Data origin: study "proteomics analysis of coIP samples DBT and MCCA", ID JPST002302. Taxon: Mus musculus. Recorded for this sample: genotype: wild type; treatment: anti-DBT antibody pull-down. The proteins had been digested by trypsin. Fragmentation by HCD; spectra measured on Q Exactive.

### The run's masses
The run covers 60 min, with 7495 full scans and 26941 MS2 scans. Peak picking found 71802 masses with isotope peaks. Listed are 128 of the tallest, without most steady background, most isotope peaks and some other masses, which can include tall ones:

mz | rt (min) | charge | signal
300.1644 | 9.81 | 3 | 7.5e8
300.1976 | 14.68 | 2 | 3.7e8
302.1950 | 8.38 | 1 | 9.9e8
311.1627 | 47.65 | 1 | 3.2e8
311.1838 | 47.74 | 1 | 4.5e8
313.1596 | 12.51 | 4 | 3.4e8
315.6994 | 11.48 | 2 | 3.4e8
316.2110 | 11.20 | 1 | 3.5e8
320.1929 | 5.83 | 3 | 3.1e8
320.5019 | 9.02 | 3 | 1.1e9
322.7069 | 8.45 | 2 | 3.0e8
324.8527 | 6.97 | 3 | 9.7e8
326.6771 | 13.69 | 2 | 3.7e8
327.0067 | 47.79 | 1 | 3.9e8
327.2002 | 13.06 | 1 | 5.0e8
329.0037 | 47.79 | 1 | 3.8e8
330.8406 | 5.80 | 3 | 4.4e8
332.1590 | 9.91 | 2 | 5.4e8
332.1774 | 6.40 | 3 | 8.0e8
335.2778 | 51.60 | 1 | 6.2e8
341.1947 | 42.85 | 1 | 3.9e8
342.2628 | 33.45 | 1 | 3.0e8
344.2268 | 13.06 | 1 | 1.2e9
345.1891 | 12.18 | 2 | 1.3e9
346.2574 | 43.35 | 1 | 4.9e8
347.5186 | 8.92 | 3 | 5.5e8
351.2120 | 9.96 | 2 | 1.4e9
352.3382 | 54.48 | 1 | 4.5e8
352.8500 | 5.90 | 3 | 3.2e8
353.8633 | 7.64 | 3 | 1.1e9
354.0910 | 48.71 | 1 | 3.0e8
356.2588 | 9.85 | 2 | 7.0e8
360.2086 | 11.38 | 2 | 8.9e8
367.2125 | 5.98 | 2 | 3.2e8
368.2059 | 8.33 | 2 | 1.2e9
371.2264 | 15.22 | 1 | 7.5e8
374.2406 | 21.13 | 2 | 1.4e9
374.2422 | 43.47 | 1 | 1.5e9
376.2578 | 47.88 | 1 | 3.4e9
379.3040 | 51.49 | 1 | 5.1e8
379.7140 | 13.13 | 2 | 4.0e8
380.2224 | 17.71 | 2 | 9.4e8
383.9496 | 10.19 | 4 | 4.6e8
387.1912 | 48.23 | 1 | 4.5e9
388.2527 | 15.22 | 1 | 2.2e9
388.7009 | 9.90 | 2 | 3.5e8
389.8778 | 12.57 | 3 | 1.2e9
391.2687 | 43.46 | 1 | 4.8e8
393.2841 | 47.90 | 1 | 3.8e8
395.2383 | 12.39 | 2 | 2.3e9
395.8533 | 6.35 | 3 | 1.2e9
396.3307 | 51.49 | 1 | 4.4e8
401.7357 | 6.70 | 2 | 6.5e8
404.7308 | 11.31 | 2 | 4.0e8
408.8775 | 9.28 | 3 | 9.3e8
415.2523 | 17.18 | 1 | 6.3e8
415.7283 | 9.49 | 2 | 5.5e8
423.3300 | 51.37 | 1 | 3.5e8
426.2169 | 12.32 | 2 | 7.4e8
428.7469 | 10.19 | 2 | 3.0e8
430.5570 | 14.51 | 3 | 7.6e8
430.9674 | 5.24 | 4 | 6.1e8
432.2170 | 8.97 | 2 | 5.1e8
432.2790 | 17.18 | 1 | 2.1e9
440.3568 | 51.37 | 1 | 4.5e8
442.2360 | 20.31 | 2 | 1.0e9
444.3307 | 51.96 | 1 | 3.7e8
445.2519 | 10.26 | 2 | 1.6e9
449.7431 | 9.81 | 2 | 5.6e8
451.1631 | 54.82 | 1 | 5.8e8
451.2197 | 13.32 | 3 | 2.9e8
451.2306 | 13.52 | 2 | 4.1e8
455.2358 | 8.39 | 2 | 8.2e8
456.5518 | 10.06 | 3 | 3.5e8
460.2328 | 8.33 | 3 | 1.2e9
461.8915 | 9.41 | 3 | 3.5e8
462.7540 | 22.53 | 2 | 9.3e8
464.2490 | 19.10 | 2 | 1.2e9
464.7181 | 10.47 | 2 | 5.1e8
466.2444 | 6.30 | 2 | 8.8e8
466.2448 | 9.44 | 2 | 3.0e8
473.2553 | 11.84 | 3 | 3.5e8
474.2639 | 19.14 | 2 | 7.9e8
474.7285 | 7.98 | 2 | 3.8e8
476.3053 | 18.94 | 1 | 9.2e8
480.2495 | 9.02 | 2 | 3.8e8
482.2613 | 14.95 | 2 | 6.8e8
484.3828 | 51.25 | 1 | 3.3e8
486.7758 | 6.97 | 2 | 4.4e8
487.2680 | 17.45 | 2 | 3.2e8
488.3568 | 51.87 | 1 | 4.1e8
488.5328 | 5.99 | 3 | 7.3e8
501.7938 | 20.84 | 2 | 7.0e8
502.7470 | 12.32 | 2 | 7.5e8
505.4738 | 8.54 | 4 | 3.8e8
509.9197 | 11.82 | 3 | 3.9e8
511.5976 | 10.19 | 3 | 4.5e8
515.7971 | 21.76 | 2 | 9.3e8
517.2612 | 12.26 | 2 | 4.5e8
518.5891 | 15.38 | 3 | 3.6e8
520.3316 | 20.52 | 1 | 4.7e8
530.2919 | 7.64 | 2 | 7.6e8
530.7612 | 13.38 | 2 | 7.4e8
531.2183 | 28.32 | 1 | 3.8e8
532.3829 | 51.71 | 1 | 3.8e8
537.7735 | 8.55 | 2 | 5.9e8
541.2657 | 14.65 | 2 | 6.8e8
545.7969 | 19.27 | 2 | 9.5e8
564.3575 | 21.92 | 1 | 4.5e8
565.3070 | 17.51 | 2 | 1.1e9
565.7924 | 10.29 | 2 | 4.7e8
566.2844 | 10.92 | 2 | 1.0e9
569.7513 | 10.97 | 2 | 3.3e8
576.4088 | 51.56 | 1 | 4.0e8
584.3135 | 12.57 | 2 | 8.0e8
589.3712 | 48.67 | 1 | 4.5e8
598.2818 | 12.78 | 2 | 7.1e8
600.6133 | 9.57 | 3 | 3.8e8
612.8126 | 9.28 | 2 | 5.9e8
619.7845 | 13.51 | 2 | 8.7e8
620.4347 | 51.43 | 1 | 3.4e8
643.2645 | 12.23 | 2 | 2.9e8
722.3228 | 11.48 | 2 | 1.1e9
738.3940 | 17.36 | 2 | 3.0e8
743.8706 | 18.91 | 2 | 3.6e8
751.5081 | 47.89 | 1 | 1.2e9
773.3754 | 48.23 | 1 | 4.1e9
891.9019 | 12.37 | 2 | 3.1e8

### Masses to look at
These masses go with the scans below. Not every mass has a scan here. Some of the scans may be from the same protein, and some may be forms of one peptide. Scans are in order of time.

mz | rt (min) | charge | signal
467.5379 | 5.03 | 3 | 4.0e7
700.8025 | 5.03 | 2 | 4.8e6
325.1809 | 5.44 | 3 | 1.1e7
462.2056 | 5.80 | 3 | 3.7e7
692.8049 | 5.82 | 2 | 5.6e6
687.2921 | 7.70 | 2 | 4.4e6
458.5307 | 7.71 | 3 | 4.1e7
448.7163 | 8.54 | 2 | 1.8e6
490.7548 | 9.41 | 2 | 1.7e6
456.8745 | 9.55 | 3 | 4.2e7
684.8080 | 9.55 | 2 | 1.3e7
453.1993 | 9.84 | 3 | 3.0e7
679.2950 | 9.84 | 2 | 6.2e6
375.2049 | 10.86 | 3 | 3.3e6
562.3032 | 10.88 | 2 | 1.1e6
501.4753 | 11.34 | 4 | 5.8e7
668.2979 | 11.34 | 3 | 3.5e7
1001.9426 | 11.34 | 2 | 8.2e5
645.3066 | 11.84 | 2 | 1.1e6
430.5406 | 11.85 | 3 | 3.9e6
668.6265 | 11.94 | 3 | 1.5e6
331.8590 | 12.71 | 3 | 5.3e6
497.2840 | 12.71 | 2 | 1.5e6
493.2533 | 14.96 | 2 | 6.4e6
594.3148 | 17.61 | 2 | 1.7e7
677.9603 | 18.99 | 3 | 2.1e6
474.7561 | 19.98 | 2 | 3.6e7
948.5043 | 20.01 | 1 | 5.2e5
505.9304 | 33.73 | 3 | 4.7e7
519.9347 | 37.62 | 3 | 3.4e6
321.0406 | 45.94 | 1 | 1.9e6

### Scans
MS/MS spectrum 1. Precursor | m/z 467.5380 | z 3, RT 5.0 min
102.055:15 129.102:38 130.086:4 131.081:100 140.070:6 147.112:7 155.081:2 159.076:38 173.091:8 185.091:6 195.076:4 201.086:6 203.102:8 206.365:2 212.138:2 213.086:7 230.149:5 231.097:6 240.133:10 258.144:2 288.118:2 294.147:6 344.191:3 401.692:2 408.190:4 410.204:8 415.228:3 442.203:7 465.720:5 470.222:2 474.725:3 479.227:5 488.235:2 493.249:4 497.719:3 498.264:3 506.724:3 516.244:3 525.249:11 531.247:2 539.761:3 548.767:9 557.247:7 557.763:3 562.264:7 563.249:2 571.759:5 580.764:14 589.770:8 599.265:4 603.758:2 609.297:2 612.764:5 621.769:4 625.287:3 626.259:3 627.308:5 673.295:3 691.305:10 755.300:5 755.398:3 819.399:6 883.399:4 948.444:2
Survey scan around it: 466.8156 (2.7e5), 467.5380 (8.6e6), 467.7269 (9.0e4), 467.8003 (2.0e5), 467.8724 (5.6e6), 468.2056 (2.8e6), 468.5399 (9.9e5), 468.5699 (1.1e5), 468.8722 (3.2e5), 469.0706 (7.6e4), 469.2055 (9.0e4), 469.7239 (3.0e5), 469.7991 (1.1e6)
Hits:
1. SAETEKEM(ox)ANM(ox)K | 99%
Ions assigned:
102.055 15 Imm-E
129.102 38 y_1-18
130.086 4 y_1-17
131.081 100 a_2
140.070 6 none
147.112 7 y_1
155.081 2 none
159.076 38 b_2
173.091 8 AE-28 internal
185.091 6 none
195.076 4 none
201.086 6 AE internal
203.102 8 ET-28 internal
206.365 2 none
212.138 2 none
213.086 7 ET-18 internal
230.149 5 y_2-64
231.097 6 ET internal
240.133 10 EK-18 internal
258.144 2 EK internal
288.118 2 b_3
294.147 6 y_2
344.191 3 y_3-64
401.692 2 none
408.190 4 y_3
410.204 8 y_7-64^2
415.228 3 y_4-64
442.203 7 y_7^2
465.720 5 none
470.222 2 none
474.725 3 y_8-64^2
479.227 5 y_4
488.235 2 ETEK internal
493.249 4 none
497.719 3 y_8-18^2
498.264 3 none
506.724 3 y_8^2
516.244 3 none
525.249 11 y_9-64^2
531.247 2 none
539.761 3 none
548.767 9 none
557.247 7 y_9^2
557.763 3 none
562.264 7 y_5-64
563.249 2 none
571.759 5 none
580.764 14 none
589.770 8 y_10-64^2
599.265 4 none
603.758 2 none
609.297 2 none
612.764 5 y_10-18^2
621.769 4 y_10^2
625.287 3 none
626.259 3 y_5
627.308 5 none
673.295 3 none
691.305 10 y_6-64
755.300 5 y_6
755.398 3 none
819.399 6 y_7-64
883.399 4 y_7
948.444 2 y_8-64

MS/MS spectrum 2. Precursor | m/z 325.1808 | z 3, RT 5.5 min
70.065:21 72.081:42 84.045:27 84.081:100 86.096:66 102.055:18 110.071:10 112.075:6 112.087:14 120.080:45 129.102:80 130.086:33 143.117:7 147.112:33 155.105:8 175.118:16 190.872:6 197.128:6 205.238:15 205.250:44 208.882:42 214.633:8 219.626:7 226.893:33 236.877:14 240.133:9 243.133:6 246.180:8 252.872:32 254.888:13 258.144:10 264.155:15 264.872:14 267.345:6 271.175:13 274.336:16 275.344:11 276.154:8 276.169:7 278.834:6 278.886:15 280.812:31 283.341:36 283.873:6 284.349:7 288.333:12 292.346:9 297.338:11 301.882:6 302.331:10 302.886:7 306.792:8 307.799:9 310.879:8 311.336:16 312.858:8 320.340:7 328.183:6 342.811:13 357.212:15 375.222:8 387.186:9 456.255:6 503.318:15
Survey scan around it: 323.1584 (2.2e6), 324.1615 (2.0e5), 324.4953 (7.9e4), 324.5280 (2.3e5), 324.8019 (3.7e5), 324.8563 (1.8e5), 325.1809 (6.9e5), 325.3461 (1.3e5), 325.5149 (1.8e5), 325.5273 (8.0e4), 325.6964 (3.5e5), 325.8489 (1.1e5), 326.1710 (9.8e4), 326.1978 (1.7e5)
Hits: unknown

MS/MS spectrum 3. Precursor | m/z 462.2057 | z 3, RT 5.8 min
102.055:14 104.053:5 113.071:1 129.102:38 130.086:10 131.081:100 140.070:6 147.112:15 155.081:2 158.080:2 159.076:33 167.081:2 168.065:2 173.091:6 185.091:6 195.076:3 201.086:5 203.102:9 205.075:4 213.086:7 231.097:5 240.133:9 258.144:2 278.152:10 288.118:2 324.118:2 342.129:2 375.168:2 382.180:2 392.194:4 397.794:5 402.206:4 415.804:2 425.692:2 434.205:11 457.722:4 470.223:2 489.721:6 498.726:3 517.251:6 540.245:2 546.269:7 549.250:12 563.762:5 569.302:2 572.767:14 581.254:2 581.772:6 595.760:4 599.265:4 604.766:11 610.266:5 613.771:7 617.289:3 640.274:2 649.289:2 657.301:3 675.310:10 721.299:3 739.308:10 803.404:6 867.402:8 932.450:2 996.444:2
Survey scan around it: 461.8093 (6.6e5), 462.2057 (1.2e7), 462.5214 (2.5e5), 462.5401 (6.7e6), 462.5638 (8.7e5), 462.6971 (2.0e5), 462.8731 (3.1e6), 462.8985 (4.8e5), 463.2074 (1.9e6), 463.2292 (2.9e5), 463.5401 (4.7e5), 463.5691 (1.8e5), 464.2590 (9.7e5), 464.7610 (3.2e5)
Against scan 1, this peptide measures about 16.00 Da lighter. Recurring here: that scan's b_2, b_3 and y_1. Shifted by that mass: scan 1's y_2 to 278.152, y_3 to 392.194, y_5 to 610.266, y_6 to 739.308, y_7 to 867.402.
Hits:
1. SAETEKEM(ox)ANMK | 99%
Ions assigned:
102.055 14 Imm-E
104.053 5 Imm-M
113.071 1 none
129.102 38 y_1-18
130.086 10 y_1-17
131.081 100 a_2
140.070 6 none
147.112 15 y_1
155.081 2 none
158.080 2 none
159.076 33 b_2
167.081 2 none
168.065 2 none
173.091 6 AE-28 internal
185.091 6 none
195.076 3 none
201.086 5 AE internal
203.102 9 ET-28 internal
205.075 4 none
213.086 7 ET-18 internal
231.097 5 ET internal
240.133 9 EK-18 internal
258.144 2 EK internal
278.152 10 y_2
288.118 2 b_3
324.118 2 none
342.129 2 none
375.168 2 y_3-17
382.180 2 none
392.194 4 y_3
397.794 5 none
402.206 4 y_7-64^2
415.804 2 none
425.692 2 y_7-17^2
434.205 11 y_7^2
457.722 4 none
470.223 2 none
489.721 6 y_8-18^2
498.726 3 y_8^2
517.251 6 y_9-64^2
540.245 2 y_9-18^2
546.269 7 y_5-64
549.250 12 y_9^2
563.762 5 none
569.302 2 none
572.767 14 none
581.254 2 none
581.772 6 y_10-64^2
595.760 4 none
599.265 4 none
604.766 11 y_10-18^2
610.266 5 y_5
613.771 7 y_10^2
617.289 3 y_11-64^2
640.274 2 none
649.289 2 y_11^2
657.301 3 none
675.310 10 y_6-64
721.299 3 y_6-18
739.308 10 y_6
803.404 6 y_7-64
867.402 8 y_7
932.450 2 y_8-64
996.444 2 y_8

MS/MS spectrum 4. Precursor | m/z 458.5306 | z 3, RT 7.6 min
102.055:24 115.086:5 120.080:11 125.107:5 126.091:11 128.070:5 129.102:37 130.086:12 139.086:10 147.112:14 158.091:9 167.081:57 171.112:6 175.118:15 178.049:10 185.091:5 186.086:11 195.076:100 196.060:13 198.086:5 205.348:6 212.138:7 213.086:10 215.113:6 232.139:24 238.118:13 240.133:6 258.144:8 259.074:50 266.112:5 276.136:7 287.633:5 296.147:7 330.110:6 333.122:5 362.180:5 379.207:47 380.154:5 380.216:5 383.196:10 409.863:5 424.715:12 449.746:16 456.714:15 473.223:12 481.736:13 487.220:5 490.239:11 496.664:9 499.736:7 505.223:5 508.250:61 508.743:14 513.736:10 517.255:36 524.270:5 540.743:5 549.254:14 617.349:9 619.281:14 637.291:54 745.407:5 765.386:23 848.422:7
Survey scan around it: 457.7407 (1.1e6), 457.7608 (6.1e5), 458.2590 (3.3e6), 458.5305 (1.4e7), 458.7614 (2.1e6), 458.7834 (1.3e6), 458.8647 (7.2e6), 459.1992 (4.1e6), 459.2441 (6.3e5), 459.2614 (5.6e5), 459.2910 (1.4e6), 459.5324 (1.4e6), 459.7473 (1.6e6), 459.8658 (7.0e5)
Hits:
1. EM(ox)ANM(ox)KEEFGR | 99%
Ions assigned:
102.055 24 a_1
115.086 5 none
120.080 11 Imm-F
125.107 5 none
126.091 11 none
128.070 5 none
129.102 37 none
130.086 12 none
139.086 10 none
147.112 14 none
158.091 9 y_1-17
167.081 57 none
171.112 6 none
175.118 15 y_1
178.049 10 none
185.091 5 none
186.086 11 AN internal
195.076 100 none
196.060 13 none
198.086 5 none
205.348 6 none
212.138 7 none
213.086 10 b_2-64
215.113 6 y_2-17
232.139 24 y_2
238.118 13 none
240.133 6 KE-18 internal
258.144 8 KE internal
259.074 50 b_2-18
266.112 5 none
276.136 7 M(ox)K internal
287.633 5 none
296.147 7 none
330.110 6 b_3-18
333.122 5 M(ox)AN internal
362.180 5 y_3-17
379.207 47 y_3
380.154 5 none
380.216 5 none
383.196 10 y_6^2
409.863 5 none
424.715 12 y_7-64^2
449.746 16 none
456.714 15 y_7^2
473.223 12 none
481.736 13 y_8-64^2
487.220 5 none
490.239 11 y_4-18
496.664 9 none
499.736 7 none
505.223 5 y_8-17^2
508.250 61 y_4
508.743 14 none
513.736 10 y_8^2
517.255 36 y_9-64^2
524.270 5 none
540.743 5 y_9-17^2
549.254 14 y_9^2
617.349 9 none
619.281 14 y_5-18
637.291 54 y_5
745.407 5 none
765.386 23 y_6
848.422 7 y_7-64

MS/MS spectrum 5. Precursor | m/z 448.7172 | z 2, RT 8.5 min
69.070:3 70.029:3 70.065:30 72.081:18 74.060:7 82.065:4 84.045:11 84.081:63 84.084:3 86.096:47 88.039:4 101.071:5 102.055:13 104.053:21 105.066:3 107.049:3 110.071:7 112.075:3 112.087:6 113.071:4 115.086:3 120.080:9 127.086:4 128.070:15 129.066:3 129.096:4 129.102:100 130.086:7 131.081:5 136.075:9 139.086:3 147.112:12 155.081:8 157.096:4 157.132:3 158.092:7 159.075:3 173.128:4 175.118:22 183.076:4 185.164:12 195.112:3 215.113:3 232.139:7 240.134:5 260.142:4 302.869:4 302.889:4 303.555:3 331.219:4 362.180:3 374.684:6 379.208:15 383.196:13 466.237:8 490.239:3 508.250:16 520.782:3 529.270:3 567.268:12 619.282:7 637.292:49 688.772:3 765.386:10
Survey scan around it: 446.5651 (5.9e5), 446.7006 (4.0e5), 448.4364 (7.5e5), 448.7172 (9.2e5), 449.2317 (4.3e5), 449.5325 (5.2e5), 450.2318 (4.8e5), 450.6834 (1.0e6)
Against scan 4, this peptide measures about 477.15 Da lighter. Shared peaks include that scan's y_1, y_2, y_3, y_4, y_5, y_6 and y_6^2.
Hits:
1. MKEEFGR | 99%
Ions assigned:
69.070 3 none
70.029 3 none
70.065 30 none
72.081 18 none
74.060 7 none
82.065 4 none
84.045 11 Imm-E-18
84.081 63 Imm-K-17
84.084 3 none
86.096 47 none
88.039 4 none
101.071 5 none
102.055 13 Imm-E
104.053 21 Imm-M
105.066 3 none
107.049 3 none
110.071 7 none
112.075 3 none
112.087 6 Imm-R-17
113.071 4 none
115.086 3 none
120.080 9 Imm-F
127.086 4 none
128.070 15 none
129.066 3 none
129.096 4 none
129.102 100 none
130.086 7 none
131.081 5 none
136.075 9 none
139.086 3 none
147.112 12 none
155.081 8 none
157.096 4 none
157.132 3 none
158.092 7 y_1-17
159.075 3 none
173.128 4 none
175.118 22 y_1
183.076 4 none
185.164 12 none
195.112 3 none
215.113 3 y_2-17
232.139 7 y_2
240.134 5 none
260.142 4 b_2
302.869 4 none
302.889 4 none
303.555 3 none
331.219 4 none
362.180 3 y_3-17
374.684 6 y_6-17^2
379.208 15 y_3
383.196 13 y_6^2
466.237 8 none
490.239 3 y_4-18
508.250 16 y_4
520.782 3 none
529.270 3 none
567.268 12 none
619.282 7 y_5-18
637.292 49 y_5
688.772 3 none
765.386 10 y_6

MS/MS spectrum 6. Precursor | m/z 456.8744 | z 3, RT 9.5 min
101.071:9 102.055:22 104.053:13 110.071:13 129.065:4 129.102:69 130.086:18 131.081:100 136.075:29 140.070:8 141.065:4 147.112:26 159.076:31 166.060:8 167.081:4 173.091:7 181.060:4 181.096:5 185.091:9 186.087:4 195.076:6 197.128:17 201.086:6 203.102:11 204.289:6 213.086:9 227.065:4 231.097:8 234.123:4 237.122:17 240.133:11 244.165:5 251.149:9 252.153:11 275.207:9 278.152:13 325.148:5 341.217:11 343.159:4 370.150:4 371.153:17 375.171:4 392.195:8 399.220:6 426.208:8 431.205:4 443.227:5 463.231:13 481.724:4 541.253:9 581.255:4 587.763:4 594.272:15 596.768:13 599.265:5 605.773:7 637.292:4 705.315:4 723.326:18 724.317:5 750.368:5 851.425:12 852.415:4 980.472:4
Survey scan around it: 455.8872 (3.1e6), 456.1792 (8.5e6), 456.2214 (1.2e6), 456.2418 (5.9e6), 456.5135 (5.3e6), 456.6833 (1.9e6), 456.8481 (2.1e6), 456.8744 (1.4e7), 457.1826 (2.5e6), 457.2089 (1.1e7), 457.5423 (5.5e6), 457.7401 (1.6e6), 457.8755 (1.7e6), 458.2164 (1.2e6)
Relative to scan 3, this peptide measures about 15.99 Da lighter. Shared peaks include that scan's b_2, y_1, y_2 and y_3. Shifted by that mass, divided by the ion's charge: scan 3's y_5 to 594.272, y_7^2 to 426.208, y_9^2 to 541.253, y_10^2 to 605.773.
Hits:
1. SAETEKEMANMK | 99%
Ions assigned:
101.071 9 none
102.055 22 Imm-E
104.053 13 Imm-M
110.071 13 none
129.065 4 none
129.102 69 y_1-18
130.086 18 y_1-17
131.081 100 a_2
136.075 29 none
140.070 8 none
141.065 4 b_2-18
147.112 26 y_1
159.076 31 b_2
166.060 8 none
167.081 4 none
173.091 7 AE-28 internal
181.060 4 none
181.096 5 none
185.091 9 none
186.087 4 AN internal
195.076 6 none
197.128 17 none
201.086 6 AE internal
203.102 11 ET-28 internal
204.289 6 none
213.086 9 ET-18 internal
227.065 4 none
231.097 8 ET internal
234.123 4 none
237.122 17 none
240.133 11 none
244.165 5 none
251.149 9 none
252.153 11 none
275.207 9 none
278.152 13 y_2
325.148 5 none
341.217 11 none
343.159 4 none
370.150 4 none
371.153 17 b_4-18
375.171 4 y_3-17
392.195 8 y_3
399.220 6 none
426.208 8 y_7^2
431.205 4 none
443.227 5 none
463.231 13 y_4
481.724 4 y_8-18^2
541.253 9 y_9^2
581.255 4 none
587.763 4 none
594.272 15 y_5
596.768 13 y_10-18^2
599.265 5 none
605.773 7 y_10^2
637.292 4 none
705.315 4 none
723.326 18 none
724.317 5 none
750.368 5 none
851.425 12 none
852.415 4 none
980.472 4 none

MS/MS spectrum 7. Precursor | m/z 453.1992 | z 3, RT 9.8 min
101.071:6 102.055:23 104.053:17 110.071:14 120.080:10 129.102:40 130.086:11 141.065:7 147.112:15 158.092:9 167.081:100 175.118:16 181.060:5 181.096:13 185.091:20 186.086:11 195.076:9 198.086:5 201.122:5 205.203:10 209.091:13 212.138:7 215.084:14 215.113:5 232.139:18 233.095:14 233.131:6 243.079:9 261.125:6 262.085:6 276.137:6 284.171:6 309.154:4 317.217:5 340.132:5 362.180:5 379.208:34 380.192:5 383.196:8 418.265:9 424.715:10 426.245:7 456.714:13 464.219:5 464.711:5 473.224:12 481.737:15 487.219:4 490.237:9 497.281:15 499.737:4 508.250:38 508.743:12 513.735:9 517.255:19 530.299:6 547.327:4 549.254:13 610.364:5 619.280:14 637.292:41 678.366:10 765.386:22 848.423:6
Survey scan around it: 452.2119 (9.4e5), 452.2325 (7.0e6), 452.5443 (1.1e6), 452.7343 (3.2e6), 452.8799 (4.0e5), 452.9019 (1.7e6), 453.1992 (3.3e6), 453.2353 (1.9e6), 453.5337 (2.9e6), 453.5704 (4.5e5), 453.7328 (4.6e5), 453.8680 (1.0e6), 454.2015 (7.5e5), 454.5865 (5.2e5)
Compared with scan 4, the neutral mass is about 15.99 Da lighter. Shared peaks include scan 4's y_3, y_4, y_5, y_6, y_6^2, y_7^2, y_8^2 and y_9^2.
Hits:
1. EMANM(ox)KEEFGR | 99%
Ions assigned:
101.071 6 none
102.055 23 a_1
104.053 17 Imm-M
110.071 14 none
120.080 10 Imm-F
129.102 40 none
130.086 11 none
141.065 7 none
147.112 15 none
158.092 9 y_1-17
167.081 100 none
175.118 16 y_1
181.060 5 none
181.096 13 none
185.091 20 none
186.086 11 none
195.076 9 none
198.086 5 none
201.122 5 none
205.203 10 none
209.091 13 none
212.138 7 none
215.084 14 none
215.113 5 y_2-17
232.139 18 y_2
233.095 14 a_2
233.131 6 none
243.079 9 b_2-18
261.125 6 none
262.085 6 none
276.137 6 none
284.171 6 none
309.154 4 none
317.217 5 none
340.132 5 none
362.180 5 y_3-17
379.208 34 y_3
380.192 5 none
383.196 8 y_6^2
418.265 9 none
424.715 10 y_7-64^2
426.245 7 none
456.714 13 y_7^2
464.219 5 none
464.711 5 none
473.224 12 none
481.737 15 y_8-64^2
487.219 4 none
490.237 9 y_4-18
497.281 15 none
499.737 4 none
508.250 38 y_4
508.743 12 none
513.735 9 y_8^2
517.255 19 y_9-64^2
530.299 6 none
547.327 4 none
549.254 13 y_9^2
610.364 5 none
619.280 14 y_5-18
637.292 41 y_5
678.366 10 none
765.386 22 y_6
848.423 6 y_7-64

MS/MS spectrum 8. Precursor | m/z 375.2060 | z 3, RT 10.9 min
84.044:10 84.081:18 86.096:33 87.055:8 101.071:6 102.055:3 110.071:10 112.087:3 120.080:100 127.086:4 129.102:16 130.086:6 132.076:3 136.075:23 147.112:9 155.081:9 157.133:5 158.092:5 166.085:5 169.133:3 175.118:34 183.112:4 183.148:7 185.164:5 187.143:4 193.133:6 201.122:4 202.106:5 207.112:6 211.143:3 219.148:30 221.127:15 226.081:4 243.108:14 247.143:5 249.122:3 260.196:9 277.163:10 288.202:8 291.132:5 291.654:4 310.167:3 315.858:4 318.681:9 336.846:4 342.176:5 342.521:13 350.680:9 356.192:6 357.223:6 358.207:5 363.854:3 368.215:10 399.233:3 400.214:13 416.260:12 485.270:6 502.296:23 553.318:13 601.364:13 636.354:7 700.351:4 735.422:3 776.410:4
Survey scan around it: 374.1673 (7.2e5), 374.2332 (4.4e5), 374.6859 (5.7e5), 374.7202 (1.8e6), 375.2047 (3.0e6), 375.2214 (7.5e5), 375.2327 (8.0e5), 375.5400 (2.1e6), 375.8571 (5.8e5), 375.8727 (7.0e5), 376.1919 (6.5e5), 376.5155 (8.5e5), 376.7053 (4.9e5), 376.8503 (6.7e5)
Hits:
1. NPLVM(ox)HQLR | 99%
Ions assigned:
84.044 10 Imm-Q-17
84.081 18 none
86.096 33 Imm-L/I
87.055 8 a_1
101.071 6 Imm-Q
102.055 3 none
110.071 10 Imm-H
112.087 3 Imm-R-17
120.080 100 none
127.086 4 none
129.102 16 none
130.086 6 none
132.076 3 none
136.075 23 none
147.112 9 none
155.081 9 none
157.133 5 none
158.092 5 y_1-17
166.085 5 none
169.133 3 none
175.118 34 y_1
183.112 4 none
183.148 7 none
185.164 5 none
187.143 4 none
193.133 6 none
201.122 4 none
202.106 5 none
207.112 6 none
211.143 3 none
219.148 30 none
221.127 15 none
226.081 4 none
243.108 14 none
247.143 5 none
249.122 3 none
260.196 9 none
277.163 10 y_4^2
288.202 8 y_2
291.132 5 none
291.654 4 none
310.167 3 none
315.858 4 none
318.681 9 y_5-64^2
336.846 4 none
342.176 5 none
342.521 13 none
350.680 9 y_5^2
356.192 6 none
357.223 6 none
358.207 5 none
363.854 3 none
368.215 10 y_6-64^2
399.233 3 y_3-17
400.214 13 y_6^2
416.260 12 y_3
485.270 6 none
502.296 23 none
553.318 13 y_4
601.364 13 none
636.354 7 y_5-64
700.351 4 y_5
735.422 3 y_6-64
776.410 4 none

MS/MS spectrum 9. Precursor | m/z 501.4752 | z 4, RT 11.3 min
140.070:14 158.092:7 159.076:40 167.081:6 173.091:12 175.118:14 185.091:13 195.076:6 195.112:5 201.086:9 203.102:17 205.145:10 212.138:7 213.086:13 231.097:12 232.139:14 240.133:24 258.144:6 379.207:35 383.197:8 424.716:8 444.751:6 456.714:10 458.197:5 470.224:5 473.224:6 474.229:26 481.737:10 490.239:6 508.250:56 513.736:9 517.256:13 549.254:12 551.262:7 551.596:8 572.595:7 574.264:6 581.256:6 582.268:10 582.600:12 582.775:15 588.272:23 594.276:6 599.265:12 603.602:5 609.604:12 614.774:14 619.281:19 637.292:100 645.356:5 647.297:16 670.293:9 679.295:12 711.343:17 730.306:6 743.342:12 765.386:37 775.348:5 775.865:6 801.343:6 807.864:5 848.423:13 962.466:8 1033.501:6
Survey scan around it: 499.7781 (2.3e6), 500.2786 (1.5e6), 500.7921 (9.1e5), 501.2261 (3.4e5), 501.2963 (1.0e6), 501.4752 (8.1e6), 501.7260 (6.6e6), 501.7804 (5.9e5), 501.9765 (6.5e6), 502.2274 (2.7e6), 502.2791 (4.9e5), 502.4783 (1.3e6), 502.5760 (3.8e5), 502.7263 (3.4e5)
Compared with scan 1, this peptide measures about 602.28 Da heavier. Recurring here: scan 1's b_2. Moved by the same mass, divided by the ion's charge: scan 1's y_7^2 to 743.342 (y_12^2 here), y_8^2 to 807.864 (y_13^2 here).
Hits:
1. SAETEKEMANM(ox)KEEFGR | 99%
Ions assigned:
140.070 14 none
158.092 7 y_1-17
159.076 40 b_2
167.081 6 none
173.091 12 AE-28 internal
175.118 14 y_1
185.091 13 none
195.076 6 none
195.112 5 none
201.086 9 AE internal
203.102 17 ET-28 internal
205.145 10 none
212.138 7 none
213.086 13 ET-18 internal
231.097 12 ET internal
232.139 14 y_2
240.133 24 EK-18 internal
258.144 6 EK internal
379.207 35 y_3
383.197 8 y_6^2
424.716 8 y_7-64^2
444.751 6 none
456.714 10 y_7^2
458.197 5 none
470.224 5 none
473.224 6 none
474.229 26 none
481.737 10 y_8-64^2
490.239 6 y_4-18
508.250 56 y_4
513.736 9 y_8^2
517.256 13 y_9-64^2
549.254 12 y_9^2
551.262 7 none
551.596 8 none
572.595 7 y_14^3
574.264 6 none
581.256 6 none
582.268 10 none
582.600 12 none
582.775 15 y_10-64^2
588.272 23 none
594.276 6 none
599.265 12 none
603.602 5 none
609.604 12 none
614.774 14 y_10^2
619.281 19 y_5-18
637.292 100 y_5
645.356 5 none
647.297 16 y_11-64^2
670.293 9 y_11-18^2
679.295 12 y_11^2
711.343 17 y_12-64^2
730.306 6 none
743.342 12 y_12^2
765.386 37 y_6
775.348 5 b_7
775.865 6 y_13-64^2
801.343 6 none
807.864 5 y_13^2
848.423 13 y_7-64
962.466 8 y_8-64
1033.501 6 y_9-64

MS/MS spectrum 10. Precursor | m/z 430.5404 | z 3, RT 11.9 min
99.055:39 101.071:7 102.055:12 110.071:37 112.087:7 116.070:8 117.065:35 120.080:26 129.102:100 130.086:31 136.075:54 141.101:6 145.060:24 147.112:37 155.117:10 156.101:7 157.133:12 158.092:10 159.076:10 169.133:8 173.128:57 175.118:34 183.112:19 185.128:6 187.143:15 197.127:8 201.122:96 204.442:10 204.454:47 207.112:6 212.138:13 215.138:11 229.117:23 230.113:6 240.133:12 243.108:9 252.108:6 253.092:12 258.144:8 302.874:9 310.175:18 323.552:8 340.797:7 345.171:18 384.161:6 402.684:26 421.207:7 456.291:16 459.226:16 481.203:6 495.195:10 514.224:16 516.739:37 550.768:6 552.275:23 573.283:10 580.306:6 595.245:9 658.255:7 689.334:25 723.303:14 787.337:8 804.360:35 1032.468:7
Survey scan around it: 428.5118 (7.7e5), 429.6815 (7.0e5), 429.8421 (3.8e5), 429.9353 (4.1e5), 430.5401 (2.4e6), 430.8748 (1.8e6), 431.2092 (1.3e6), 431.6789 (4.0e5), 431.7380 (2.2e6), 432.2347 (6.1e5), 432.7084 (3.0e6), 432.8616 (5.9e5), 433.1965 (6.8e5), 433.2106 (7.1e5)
Hits:
1. GSLDIDHNQYK | 99%
Ions assigned:
99.055 39 none
101.071 7 Imm-Q
102.055 12 none
110.071 37 Imm-H
112.087 7 none
116.070 8 none
117.065 35 a_2
120.080 26 none
129.102 100 y_1-18
130.086 31 y_1-17
136.075 54 Imm-Y
141.101 6 none
145.060 24 b_2
147.112 37 y_1
155.117 10 none
156.101 7 none
157.133 12 none
158.092 10 none
159.076 10 none
169.133 8 none
173.128 57 none
175.118 34 none
183.112 19 none
185.128 6 none
187.143 15 none
197.127 8 none
201.122 96 none
204.442 10 none
204.454 47 none
207.112 6 none
212.138 13 none
215.138 11 none
229.117 23 none
230.113 6 none
240.133 12 b_3-18
243.108 9 none
252.108 6 none
253.092 12 none
258.144 8 b_3
302.874 9 none
310.175 18 y_2
323.552 8 none
340.797 7 none
345.171 18 y_5^2
384.161 6 none
402.684 26 y_6^2
421.207 7 y_3-17
456.291 16 none
459.226 16 y_7^2
481.203 6 DIDH internal
495.195 10 DHNQ internal
514.224 16 none
516.739 37 y_8^2
550.768 6 none
552.275 23 y_4
573.283 10 y_9^2
580.306 6 none
595.245 9 none
658.255 7 none
689.334 25 y_5
723.303 14 none
787.337 8 y_6-17
804.360 35 y_6
1032.468 7 y_8

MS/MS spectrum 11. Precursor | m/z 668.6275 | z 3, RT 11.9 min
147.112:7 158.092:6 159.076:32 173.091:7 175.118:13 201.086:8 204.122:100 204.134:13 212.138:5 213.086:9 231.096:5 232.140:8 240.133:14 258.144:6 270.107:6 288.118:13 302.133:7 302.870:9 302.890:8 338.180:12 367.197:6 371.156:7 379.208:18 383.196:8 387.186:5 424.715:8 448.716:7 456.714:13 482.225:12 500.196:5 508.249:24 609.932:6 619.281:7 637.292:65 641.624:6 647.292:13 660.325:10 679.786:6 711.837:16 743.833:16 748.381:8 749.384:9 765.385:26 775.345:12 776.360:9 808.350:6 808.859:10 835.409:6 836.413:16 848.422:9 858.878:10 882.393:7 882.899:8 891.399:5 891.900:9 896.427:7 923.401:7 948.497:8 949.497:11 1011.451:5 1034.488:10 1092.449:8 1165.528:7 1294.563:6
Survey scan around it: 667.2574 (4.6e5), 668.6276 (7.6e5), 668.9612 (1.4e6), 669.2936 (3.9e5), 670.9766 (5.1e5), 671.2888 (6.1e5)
Compared with scan 9, this peptide measures about 0.99 Da heavier. The peaks in common include scan 9's b_7, y_1, y_2, y_3, y_4, y_5, y_6 and y_6^2. Moved by the same mass, divided by the ion's charge: that scan's y_11^2 to 679.786, y_12^2 to 743.833, y_13^2 to 808.350.
Hits:
1. SAETEKEM(ox)AN(deam)MKEEFGR | 98%
Ions assigned:
147.112 7 none
158.092 6 y_1-17
159.076 32 b_2
173.091 7 AE-28 internal
175.118 13 y_1
201.086 8 AE internal
204.122 100 none
204.134 13 none
212.138 5 none
213.086 9 ET-18 internal
231.096 5 ET internal
232.140 8 y_2
240.133 14 EK-18 internal
258.144 6 EK internal
270.107 6 b_3-18
288.118 13 b_3
302.133 7 AET internal
302.870 9 none
302.890 8 none
338.180 12 none
367.197 6 none
371.156 7 b_4-18
379.208 18 y_3
383.196 8 y_6^2
387.186 5 EKE internal
424.715 8 none
448.716 7 y_7^2
456.714 13 none
482.225 12 none
500.196 5 b_5-18
508.249 24 y_4
609.932 6 none
619.281 7 y_5-18
637.292 65 y_5
641.624 6 none
647.292 13 p-64^3
660.325 10 none
679.786 6 y_11^2
711.837 16 y_12-64^2
743.833 16 y_12^2
748.381 8 none
749.384 9 none
765.385 26 y_6
775.345 12 b_7
776.360 9 y_13-64^2
808.350 6 y_13^2
808.859 10 y_13^2+i
835.409 6 none
836.413 16 none
848.422 9 none
858.878 10 y_14^2
882.393 7 none
882.899 8 none
891.399 5 y_15-64^2
891.900 9 y_15-64^2+i
896.427 7 y_7
923.401 7 y_15^2
948.497 8 none
949.497 11 none
1011.451 5 y_8
1034.488 10 none
1092.449 8 none
1165.528 7 y_10-64
1294.563 6 y_11-64

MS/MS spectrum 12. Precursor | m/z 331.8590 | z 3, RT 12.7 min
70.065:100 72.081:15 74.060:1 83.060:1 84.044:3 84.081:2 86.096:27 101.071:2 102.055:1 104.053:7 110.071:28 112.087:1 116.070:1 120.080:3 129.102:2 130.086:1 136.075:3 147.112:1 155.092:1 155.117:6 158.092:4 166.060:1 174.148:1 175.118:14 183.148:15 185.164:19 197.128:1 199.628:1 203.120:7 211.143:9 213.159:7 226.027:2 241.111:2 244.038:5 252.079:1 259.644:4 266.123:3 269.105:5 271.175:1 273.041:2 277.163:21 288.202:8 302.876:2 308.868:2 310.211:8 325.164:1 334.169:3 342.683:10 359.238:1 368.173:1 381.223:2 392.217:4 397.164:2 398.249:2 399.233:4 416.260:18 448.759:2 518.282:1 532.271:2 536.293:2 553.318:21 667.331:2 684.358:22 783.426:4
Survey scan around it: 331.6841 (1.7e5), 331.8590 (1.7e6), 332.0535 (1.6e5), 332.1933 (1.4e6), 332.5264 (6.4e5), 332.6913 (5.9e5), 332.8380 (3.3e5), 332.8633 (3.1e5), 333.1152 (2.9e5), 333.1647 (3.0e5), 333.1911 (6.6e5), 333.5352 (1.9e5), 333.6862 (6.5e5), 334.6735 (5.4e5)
Compared with scan 8, the neutral mass is about 130.04 Da lighter. Recurring here: scan 8's y_1, y_2, y_3, y_4 and y_4^2.
Hits:
1. PLVMHQLR | 99%
Ions assigned:
70.065 100 Imm-P
72.081 15 Imm-V
74.060 1 none
83.060 1 none
84.044 3 Imm-Q-17
84.081 2 none
86.096 27 Imm-L/I
101.071 2 Imm-Q
102.055 1 none
104.053 7 Imm-M
110.071 28 Imm-H
112.087 1 Imm-R-17
116.070 1 none
120.080 3 none
129.102 2 none
130.086 1 none
136.075 3 none
147.112 1 none
155.092 1 none
155.117 6 none
158.092 4 y_1-17
166.060 1 none
174.148 1 none
175.118 14 y_1
183.148 15 a_2
185.164 19 LV-28 internal
197.128 1 none
199.628 1 none
203.120 7 none
211.143 9 b_2
213.159 7 LV internal
226.027 2 none
241.111 2 MH-28 internal
244.038 5 none
252.079 1 none
259.644 4 none
266.123 3 HQ internal
269.105 5 MH internal
271.175 1 y_2-17
273.041 2 none
277.163 21 y_4^2
288.202 8 y_2
302.876 2 none
308.868 2 none
310.211 8 b_3
325.164 1 none
334.169 3 y_5-17^2
342.683 10 y_5^2
359.238 1 none
368.173 1 VMH internal
381.223 2 none
392.217 4 y_6^2
397.164 2 MHQ internal
398.249 2 y_3-18
399.233 4 y_3-17
416.260 18 y_3
448.759 2 y_7^2
518.282 1 none
532.271 2 none
536.293 2 y_4-17
553.318 21 y_4
667.331 2 y_5-17
684.358 22 y_5
783.426 4 y_6

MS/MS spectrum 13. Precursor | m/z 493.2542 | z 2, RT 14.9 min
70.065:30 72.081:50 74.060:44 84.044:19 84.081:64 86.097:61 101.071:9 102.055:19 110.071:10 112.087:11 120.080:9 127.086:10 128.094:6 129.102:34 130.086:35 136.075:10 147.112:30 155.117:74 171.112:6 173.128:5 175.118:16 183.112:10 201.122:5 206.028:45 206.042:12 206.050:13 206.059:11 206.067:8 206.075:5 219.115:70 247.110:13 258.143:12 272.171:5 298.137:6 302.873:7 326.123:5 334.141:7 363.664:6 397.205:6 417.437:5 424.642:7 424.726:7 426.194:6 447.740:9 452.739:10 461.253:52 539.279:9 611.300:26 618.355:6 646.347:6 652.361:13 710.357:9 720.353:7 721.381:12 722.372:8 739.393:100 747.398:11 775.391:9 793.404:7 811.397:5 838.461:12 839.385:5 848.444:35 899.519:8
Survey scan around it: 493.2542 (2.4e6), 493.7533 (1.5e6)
Hits:
1. M(ox)VSLLQEK with a sodium ion in place of a proton (+21.982 Da); the site is not settled | 90%
Ions assigned:
70.065 30 none
72.081 50 Imm-V
74.060 44 none
84.044 19 Imm-Q-17
84.081 64 Imm-K-17
86.097 61 Imm-L/I
101.071 9 Imm-Q
102.055 19 none
110.071 10 none
112.087 11 none
120.080 9 none
127.086 10 none
128.094 6 none
129.102 34 y_1-18
130.086 35 y_1-17
136.075 10 none
147.112 30 y_1
155.117 74 none
171.112 6 none
173.128 5 none
175.118 16 none
183.112 10 b_2-64
201.122 5 none
206.028 45 none
206.042 12 none
206.050 13 none
206.059 11 none
206.067 8 none
206.075 5 none
219.115 70 a_2
247.110 13 b_2
258.143 12 none
272.171 5 none
298.137 6 y_2
302.873 7 none
326.123 5 none
334.141 7 b_3
363.664 6 none
397.205 6 none
417.437 5 none
424.642 7 none
424.726 7 none
426.194 6 y_3
447.740 9 none
452.739 10 none
461.253 52 p-64^2
539.279 9 y_4
611.300 26 none
618.355 6 none
646.347 6 none
652.361 13 y_5
710.357 9 none
720.353 7 none
721.381 12 y_6-18
722.372 8 y_6-17
739.393 100 y_6
747.398 11 none
775.391 9 b_7-64
793.404 7 none
811.397 5 a_7
838.461 12 y_7
839.385 5 b_7
848.444 35 none
899.519 8 none

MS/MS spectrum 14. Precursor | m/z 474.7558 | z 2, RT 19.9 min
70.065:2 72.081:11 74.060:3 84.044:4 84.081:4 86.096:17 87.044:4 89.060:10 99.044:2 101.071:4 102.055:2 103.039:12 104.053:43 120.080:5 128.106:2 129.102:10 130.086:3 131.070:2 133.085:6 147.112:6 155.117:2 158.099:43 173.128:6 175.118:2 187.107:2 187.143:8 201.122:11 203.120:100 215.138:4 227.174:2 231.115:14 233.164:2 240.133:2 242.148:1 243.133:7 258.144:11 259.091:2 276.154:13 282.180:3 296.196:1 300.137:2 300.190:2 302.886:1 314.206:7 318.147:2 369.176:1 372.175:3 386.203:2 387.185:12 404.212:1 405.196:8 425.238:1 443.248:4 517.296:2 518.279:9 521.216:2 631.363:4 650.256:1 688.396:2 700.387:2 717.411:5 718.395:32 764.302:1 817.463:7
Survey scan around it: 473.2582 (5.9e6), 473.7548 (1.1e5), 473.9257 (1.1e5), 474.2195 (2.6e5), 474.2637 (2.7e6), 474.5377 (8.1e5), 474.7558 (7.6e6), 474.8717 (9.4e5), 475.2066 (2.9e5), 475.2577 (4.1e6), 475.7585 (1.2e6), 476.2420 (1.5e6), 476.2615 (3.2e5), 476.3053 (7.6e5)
Hits:
1. MVSLLQ(deam)EK | 95%
Ions assigned:
70.065 2 none
72.081 11 Imm-V
74.060 3 none
84.044 4 Imm-E-18
84.081 4 Imm-K-17
86.096 17 Imm-L/I
87.044 4 none
89.060 10 none
99.044 2 none
101.071 4 none
102.055 2 Imm-E
103.039 12 none
104.053 43 Imm-M
120.080 5 none
128.106 2 none
129.102 10 y_1-18
130.086 3 y_1-17
131.070 2 none
133.085 6 none
147.112 6 y_1
155.117 2 none
158.099 43 none
173.128 6 SL-28 internal
175.118 2 none
187.107 2 VS internal
187.143 8 none
201.122 11 SL internal
203.120 100 a_2
215.138 4 LQ(deam)-28 internal
227.174 2 LL internal
231.115 14 b_2
233.164 2 none
240.133 2 none
242.148 1 none
243.133 7 LQ(deam) internal
258.144 11 y_2-18
259.091 2 Q(deam)E internal
276.154 13 y_2
282.180 3 VSL-18 internal
296.196 1 SLL-18 internal
300.137 2 b_3-18
300.190 2 VSL internal
302.886 1 none
314.206 7 SLL internal
318.147 2 b_3
369.176 1 none
372.175 3 LQ(deam)E internal
386.203 2 none
387.185 12 y_3-18
404.212 1 none
405.196 8 y_3
425.238 1 none
443.248 4 SLLQ(deam) internal
517.296 2 none
518.279 9 y_4
521.216 2 none
631.363 4 y_5
650.256 1 none
688.396 2 none
700.387 2 y_6-18
717.411 5 none
718.395 32 y_6
764.302 1 none
817.463 7 y_7

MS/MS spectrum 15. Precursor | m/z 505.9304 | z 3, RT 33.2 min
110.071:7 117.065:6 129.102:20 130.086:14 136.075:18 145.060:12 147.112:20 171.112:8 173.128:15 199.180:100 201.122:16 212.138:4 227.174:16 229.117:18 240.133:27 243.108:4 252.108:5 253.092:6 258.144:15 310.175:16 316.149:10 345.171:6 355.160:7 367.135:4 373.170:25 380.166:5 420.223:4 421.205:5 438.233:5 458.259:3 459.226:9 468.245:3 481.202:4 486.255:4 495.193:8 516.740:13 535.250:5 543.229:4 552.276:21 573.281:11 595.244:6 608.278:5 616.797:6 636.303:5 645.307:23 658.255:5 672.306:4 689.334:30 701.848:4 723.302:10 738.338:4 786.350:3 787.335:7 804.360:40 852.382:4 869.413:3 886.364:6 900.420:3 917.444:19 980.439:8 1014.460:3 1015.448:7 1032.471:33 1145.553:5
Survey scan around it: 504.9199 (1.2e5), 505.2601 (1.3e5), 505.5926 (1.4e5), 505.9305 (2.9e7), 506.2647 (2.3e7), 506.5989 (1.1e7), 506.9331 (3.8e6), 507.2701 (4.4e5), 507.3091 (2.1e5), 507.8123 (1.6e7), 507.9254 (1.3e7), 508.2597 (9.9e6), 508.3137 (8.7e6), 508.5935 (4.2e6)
Compared with scan 10, this peptide measures about 226.17 Da heavier. The peaks in common include scan 10's y_4, y_5, y_5^2, y_6, y_7^2, y_8, y_8^2 and y_9^2.
Hits:
1. LLGSLDIDHNQYK | 99%
Ions assigned:
110.071 7 Imm-H
117.065 6 GS-28 internal
129.102 20 y_1-18
130.086 14 y_1-17
136.075 18 Imm-Y
145.060 12 GS internal
147.112 20 y_1
171.112 8 LG internal
173.128 15 SL-28 internal
199.180 100 a_2
201.122 16 SL internal
212.138 4 none
227.174 16 b_2
229.117 18 LD internal
240.133 27 LGS-18 internal
243.108 4 NQ internal
252.108 5 HN internal
253.092 6 DH internal
258.144 15 LGS internal
310.175 16 y_2
316.149 10 SLD internal
345.171 6 y_5^2
355.160 7 none
367.135 4 DHN internal
373.170 25 GSLD internal
380.166 5 HNQ internal
420.223 4 y_3-18
421.205 5 y_3-17
438.233 5 y_3
458.259 3 none
459.226 9 y_7^2
468.245 3 none
481.202 4 DIDH internal
486.255 4 none
495.193 8 DHNQ internal
516.740 13 y_8^2
535.250 5 y_4-17
543.229 4 HNQY internal
552.276 21 y_4
573.281 11 y_9^2
595.244 6 none
608.278 5 y_10-17^2
616.797 6 y_10^2
636.303 5 y_11-18^2
645.307 23 y_11^2
658.255 5 none
672.306 4 y_5-17
689.334 30 y_5
701.848 4 y_12^2
723.302 10 none
738.338 4 none
786.350 3 y_6-18
787.335 7 y_6-17
804.360 40 y_6
852.382 4 none
869.413 3 none
886.364 6 none
900.420 3 y_7-17
917.444 19 y_7
980.439 8 none
1014.460 3 y_8-18
1015.448 7 y_8-17
1032.471 33 y_8
1145.553 5 y_9

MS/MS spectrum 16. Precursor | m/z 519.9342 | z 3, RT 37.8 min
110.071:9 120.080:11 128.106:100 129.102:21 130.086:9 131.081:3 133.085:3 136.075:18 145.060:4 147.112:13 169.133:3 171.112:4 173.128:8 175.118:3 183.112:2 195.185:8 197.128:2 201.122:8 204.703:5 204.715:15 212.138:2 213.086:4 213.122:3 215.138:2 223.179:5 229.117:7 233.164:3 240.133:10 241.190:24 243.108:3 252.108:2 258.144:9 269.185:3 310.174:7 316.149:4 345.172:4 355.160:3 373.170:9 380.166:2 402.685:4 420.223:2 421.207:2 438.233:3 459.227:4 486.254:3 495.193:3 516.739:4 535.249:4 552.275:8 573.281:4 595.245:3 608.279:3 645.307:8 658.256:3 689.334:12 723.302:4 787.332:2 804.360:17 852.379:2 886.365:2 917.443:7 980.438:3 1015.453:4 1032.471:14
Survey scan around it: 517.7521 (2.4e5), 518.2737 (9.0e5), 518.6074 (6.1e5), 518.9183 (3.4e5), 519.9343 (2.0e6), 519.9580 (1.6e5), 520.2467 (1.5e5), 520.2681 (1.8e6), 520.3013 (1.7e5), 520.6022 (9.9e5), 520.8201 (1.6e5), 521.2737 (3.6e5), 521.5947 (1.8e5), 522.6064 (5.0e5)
Relative to scan 15, the neutral mass is about 42.01 Da heavier. Recurring here: that scan's y_5^2, y_6, y_7, y_7^2, y_8, y_8^2, y_9^2 and y_11^2. Shifted by that mass: scan 15's b_2 to 269.185.
Hits:
1. (ac)-LLGSLDIDHNQYK | 85%
Ions assigned:
110.071 9 Imm-H
120.080 11 none
128.106 100 a_1
129.102 21 y_1-18
130.086 9 y_1-17
131.081 3 none
133.085 3 none
136.075 18 Imm-Y
145.060 4 GS internal
147.112 13 y_1
169.133 3 none
171.112 4 LG internal
173.128 8 SL-28 internal
175.118 3 none
183.112 2 SL-18 internal
195.185 8 none
197.128 2 none
201.122 8 SL internal
204.703 5 none
204.715 15 none
212.138 2 none
213.086 4 none
213.122 3 none
215.138 2 none
223.179 5 none
229.117 7 LD internal
233.164 3 none
240.133 10 LGS-18 internal
241.190 24 a_2
243.108 3 NQ internal
252.108 2 HN internal
258.144 9 LGS internal
269.185 3 b_2
310.174 7 y_2
316.149 4 SLD internal
345.172 4 y_5^2
355.160 3 none
373.170 9 GSLD internal
380.166 2 HNQ internal
402.685 4 y_6^2
420.223 2 y_3-18
421.207 2 y_3-17
438.233 3 y_3
459.227 4 y_7^2
486.254 3 none
495.193 3 DHNQ internal
516.739 4 y_8^2
535.249 4 y_4-17
552.275 8 y_4
573.281 4 y_9^2
595.245 3 none
608.279 3 y_10-17^2
645.307 8 y_11^2
658.256 3 none
689.334 12 y_5
723.302 4 none
787.332 2 y_6-17
804.360 17 y_6
852.379 2 none
886.365 2 none
917.443 7 y_7
980.438 3 none
1015.453 4 y_8-17
1032.471 14 y_8

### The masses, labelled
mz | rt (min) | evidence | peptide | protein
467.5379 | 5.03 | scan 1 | SAETEKEM(ox)ANM(ox)K | Myh6 (or a close relative)
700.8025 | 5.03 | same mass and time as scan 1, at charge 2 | SAETEKEM(ox)ANM(ox)K | Myh6 (or a close relative)
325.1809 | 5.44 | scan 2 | unknown | -
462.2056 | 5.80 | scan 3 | SAETEKEM(ox)ANMK | Myh6 (or a close relative)
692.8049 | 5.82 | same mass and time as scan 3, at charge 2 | SAETEKEM(ox)ANMK | Myh6 (or a close relative)
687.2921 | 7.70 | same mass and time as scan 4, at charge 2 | EM(ox)ANM(ox)KEEFGR | Myh6
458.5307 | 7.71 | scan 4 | EM(ox)ANM(ox)KEEFGR | Myh6
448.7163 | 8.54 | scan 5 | MKEEFGR | Myh6 (or a close relative)
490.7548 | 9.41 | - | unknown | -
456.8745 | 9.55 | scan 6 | SAETEKEMANMK | Myh6 (or a close relative)
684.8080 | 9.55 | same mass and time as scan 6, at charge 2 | SAETEKEMANMK | Myh6 (or a close relative)
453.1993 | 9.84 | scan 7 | EMANM(ox)KEEFGR | Myh6
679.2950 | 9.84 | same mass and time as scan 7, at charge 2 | EMANM(ox)KEEFGR | Myh6
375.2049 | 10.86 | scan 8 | NPLVM(ox)HQLR | Myh6 (or a close relative)
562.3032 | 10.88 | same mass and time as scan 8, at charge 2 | NPLVM(ox)HQLR | Myh6 (or a close relative)
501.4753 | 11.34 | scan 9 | SAETEKEMANM(ox)KEEFGR | Myh6
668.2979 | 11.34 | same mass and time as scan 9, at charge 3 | SAETEKEMANM(ox)KEEFGR | Myh6
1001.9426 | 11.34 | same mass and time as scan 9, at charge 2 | SAETEKEMANM(ox)KEEFGR | Myh6
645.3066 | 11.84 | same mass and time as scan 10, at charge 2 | GSLDIDHNQYK | Myh6 (or a close relative)
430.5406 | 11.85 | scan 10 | GSLDIDHNQYK | Myh6 (or a close relative)
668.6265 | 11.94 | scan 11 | SAETEKEM(ox)AN(deam)MKEEFGR | Myh6
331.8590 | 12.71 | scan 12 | PLVMHQLR | Myh6 (or a close relative)
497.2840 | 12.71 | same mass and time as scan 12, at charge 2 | PLVMHQLR | Myh6 (or a close relative)
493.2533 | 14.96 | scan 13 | M(ox)VSLLQEK with a sodium ion in place of a proton (+21.982 Da); the site is not settled | Myh6 (or a close relative)
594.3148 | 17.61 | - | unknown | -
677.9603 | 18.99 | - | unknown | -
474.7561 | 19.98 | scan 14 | MVSLLQ(deam)EK | Myh6 (or a close relative)
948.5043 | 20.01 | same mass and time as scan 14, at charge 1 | MVSLLQ(deam)EK | Myh6 (or a close relative)
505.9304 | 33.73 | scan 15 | LLGSLDIDHNQYK | Myh6 (or a close relative)
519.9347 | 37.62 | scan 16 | (ac)-LLGSLDIDHNQYK | Myh6 (or a close relative)
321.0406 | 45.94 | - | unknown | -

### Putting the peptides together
- Scans 1, 3, 4, 5, 6, 7, 8, 9, 10, 11, 12, 13, 14, 15 and 16: 9 peptides of Myosin-6 (Myh6, Q02566). These scans cover residues 688-696, 747-759, 844-860 and 879-886 of its 1938 residues. 7 of the peptides could also come from a close relative.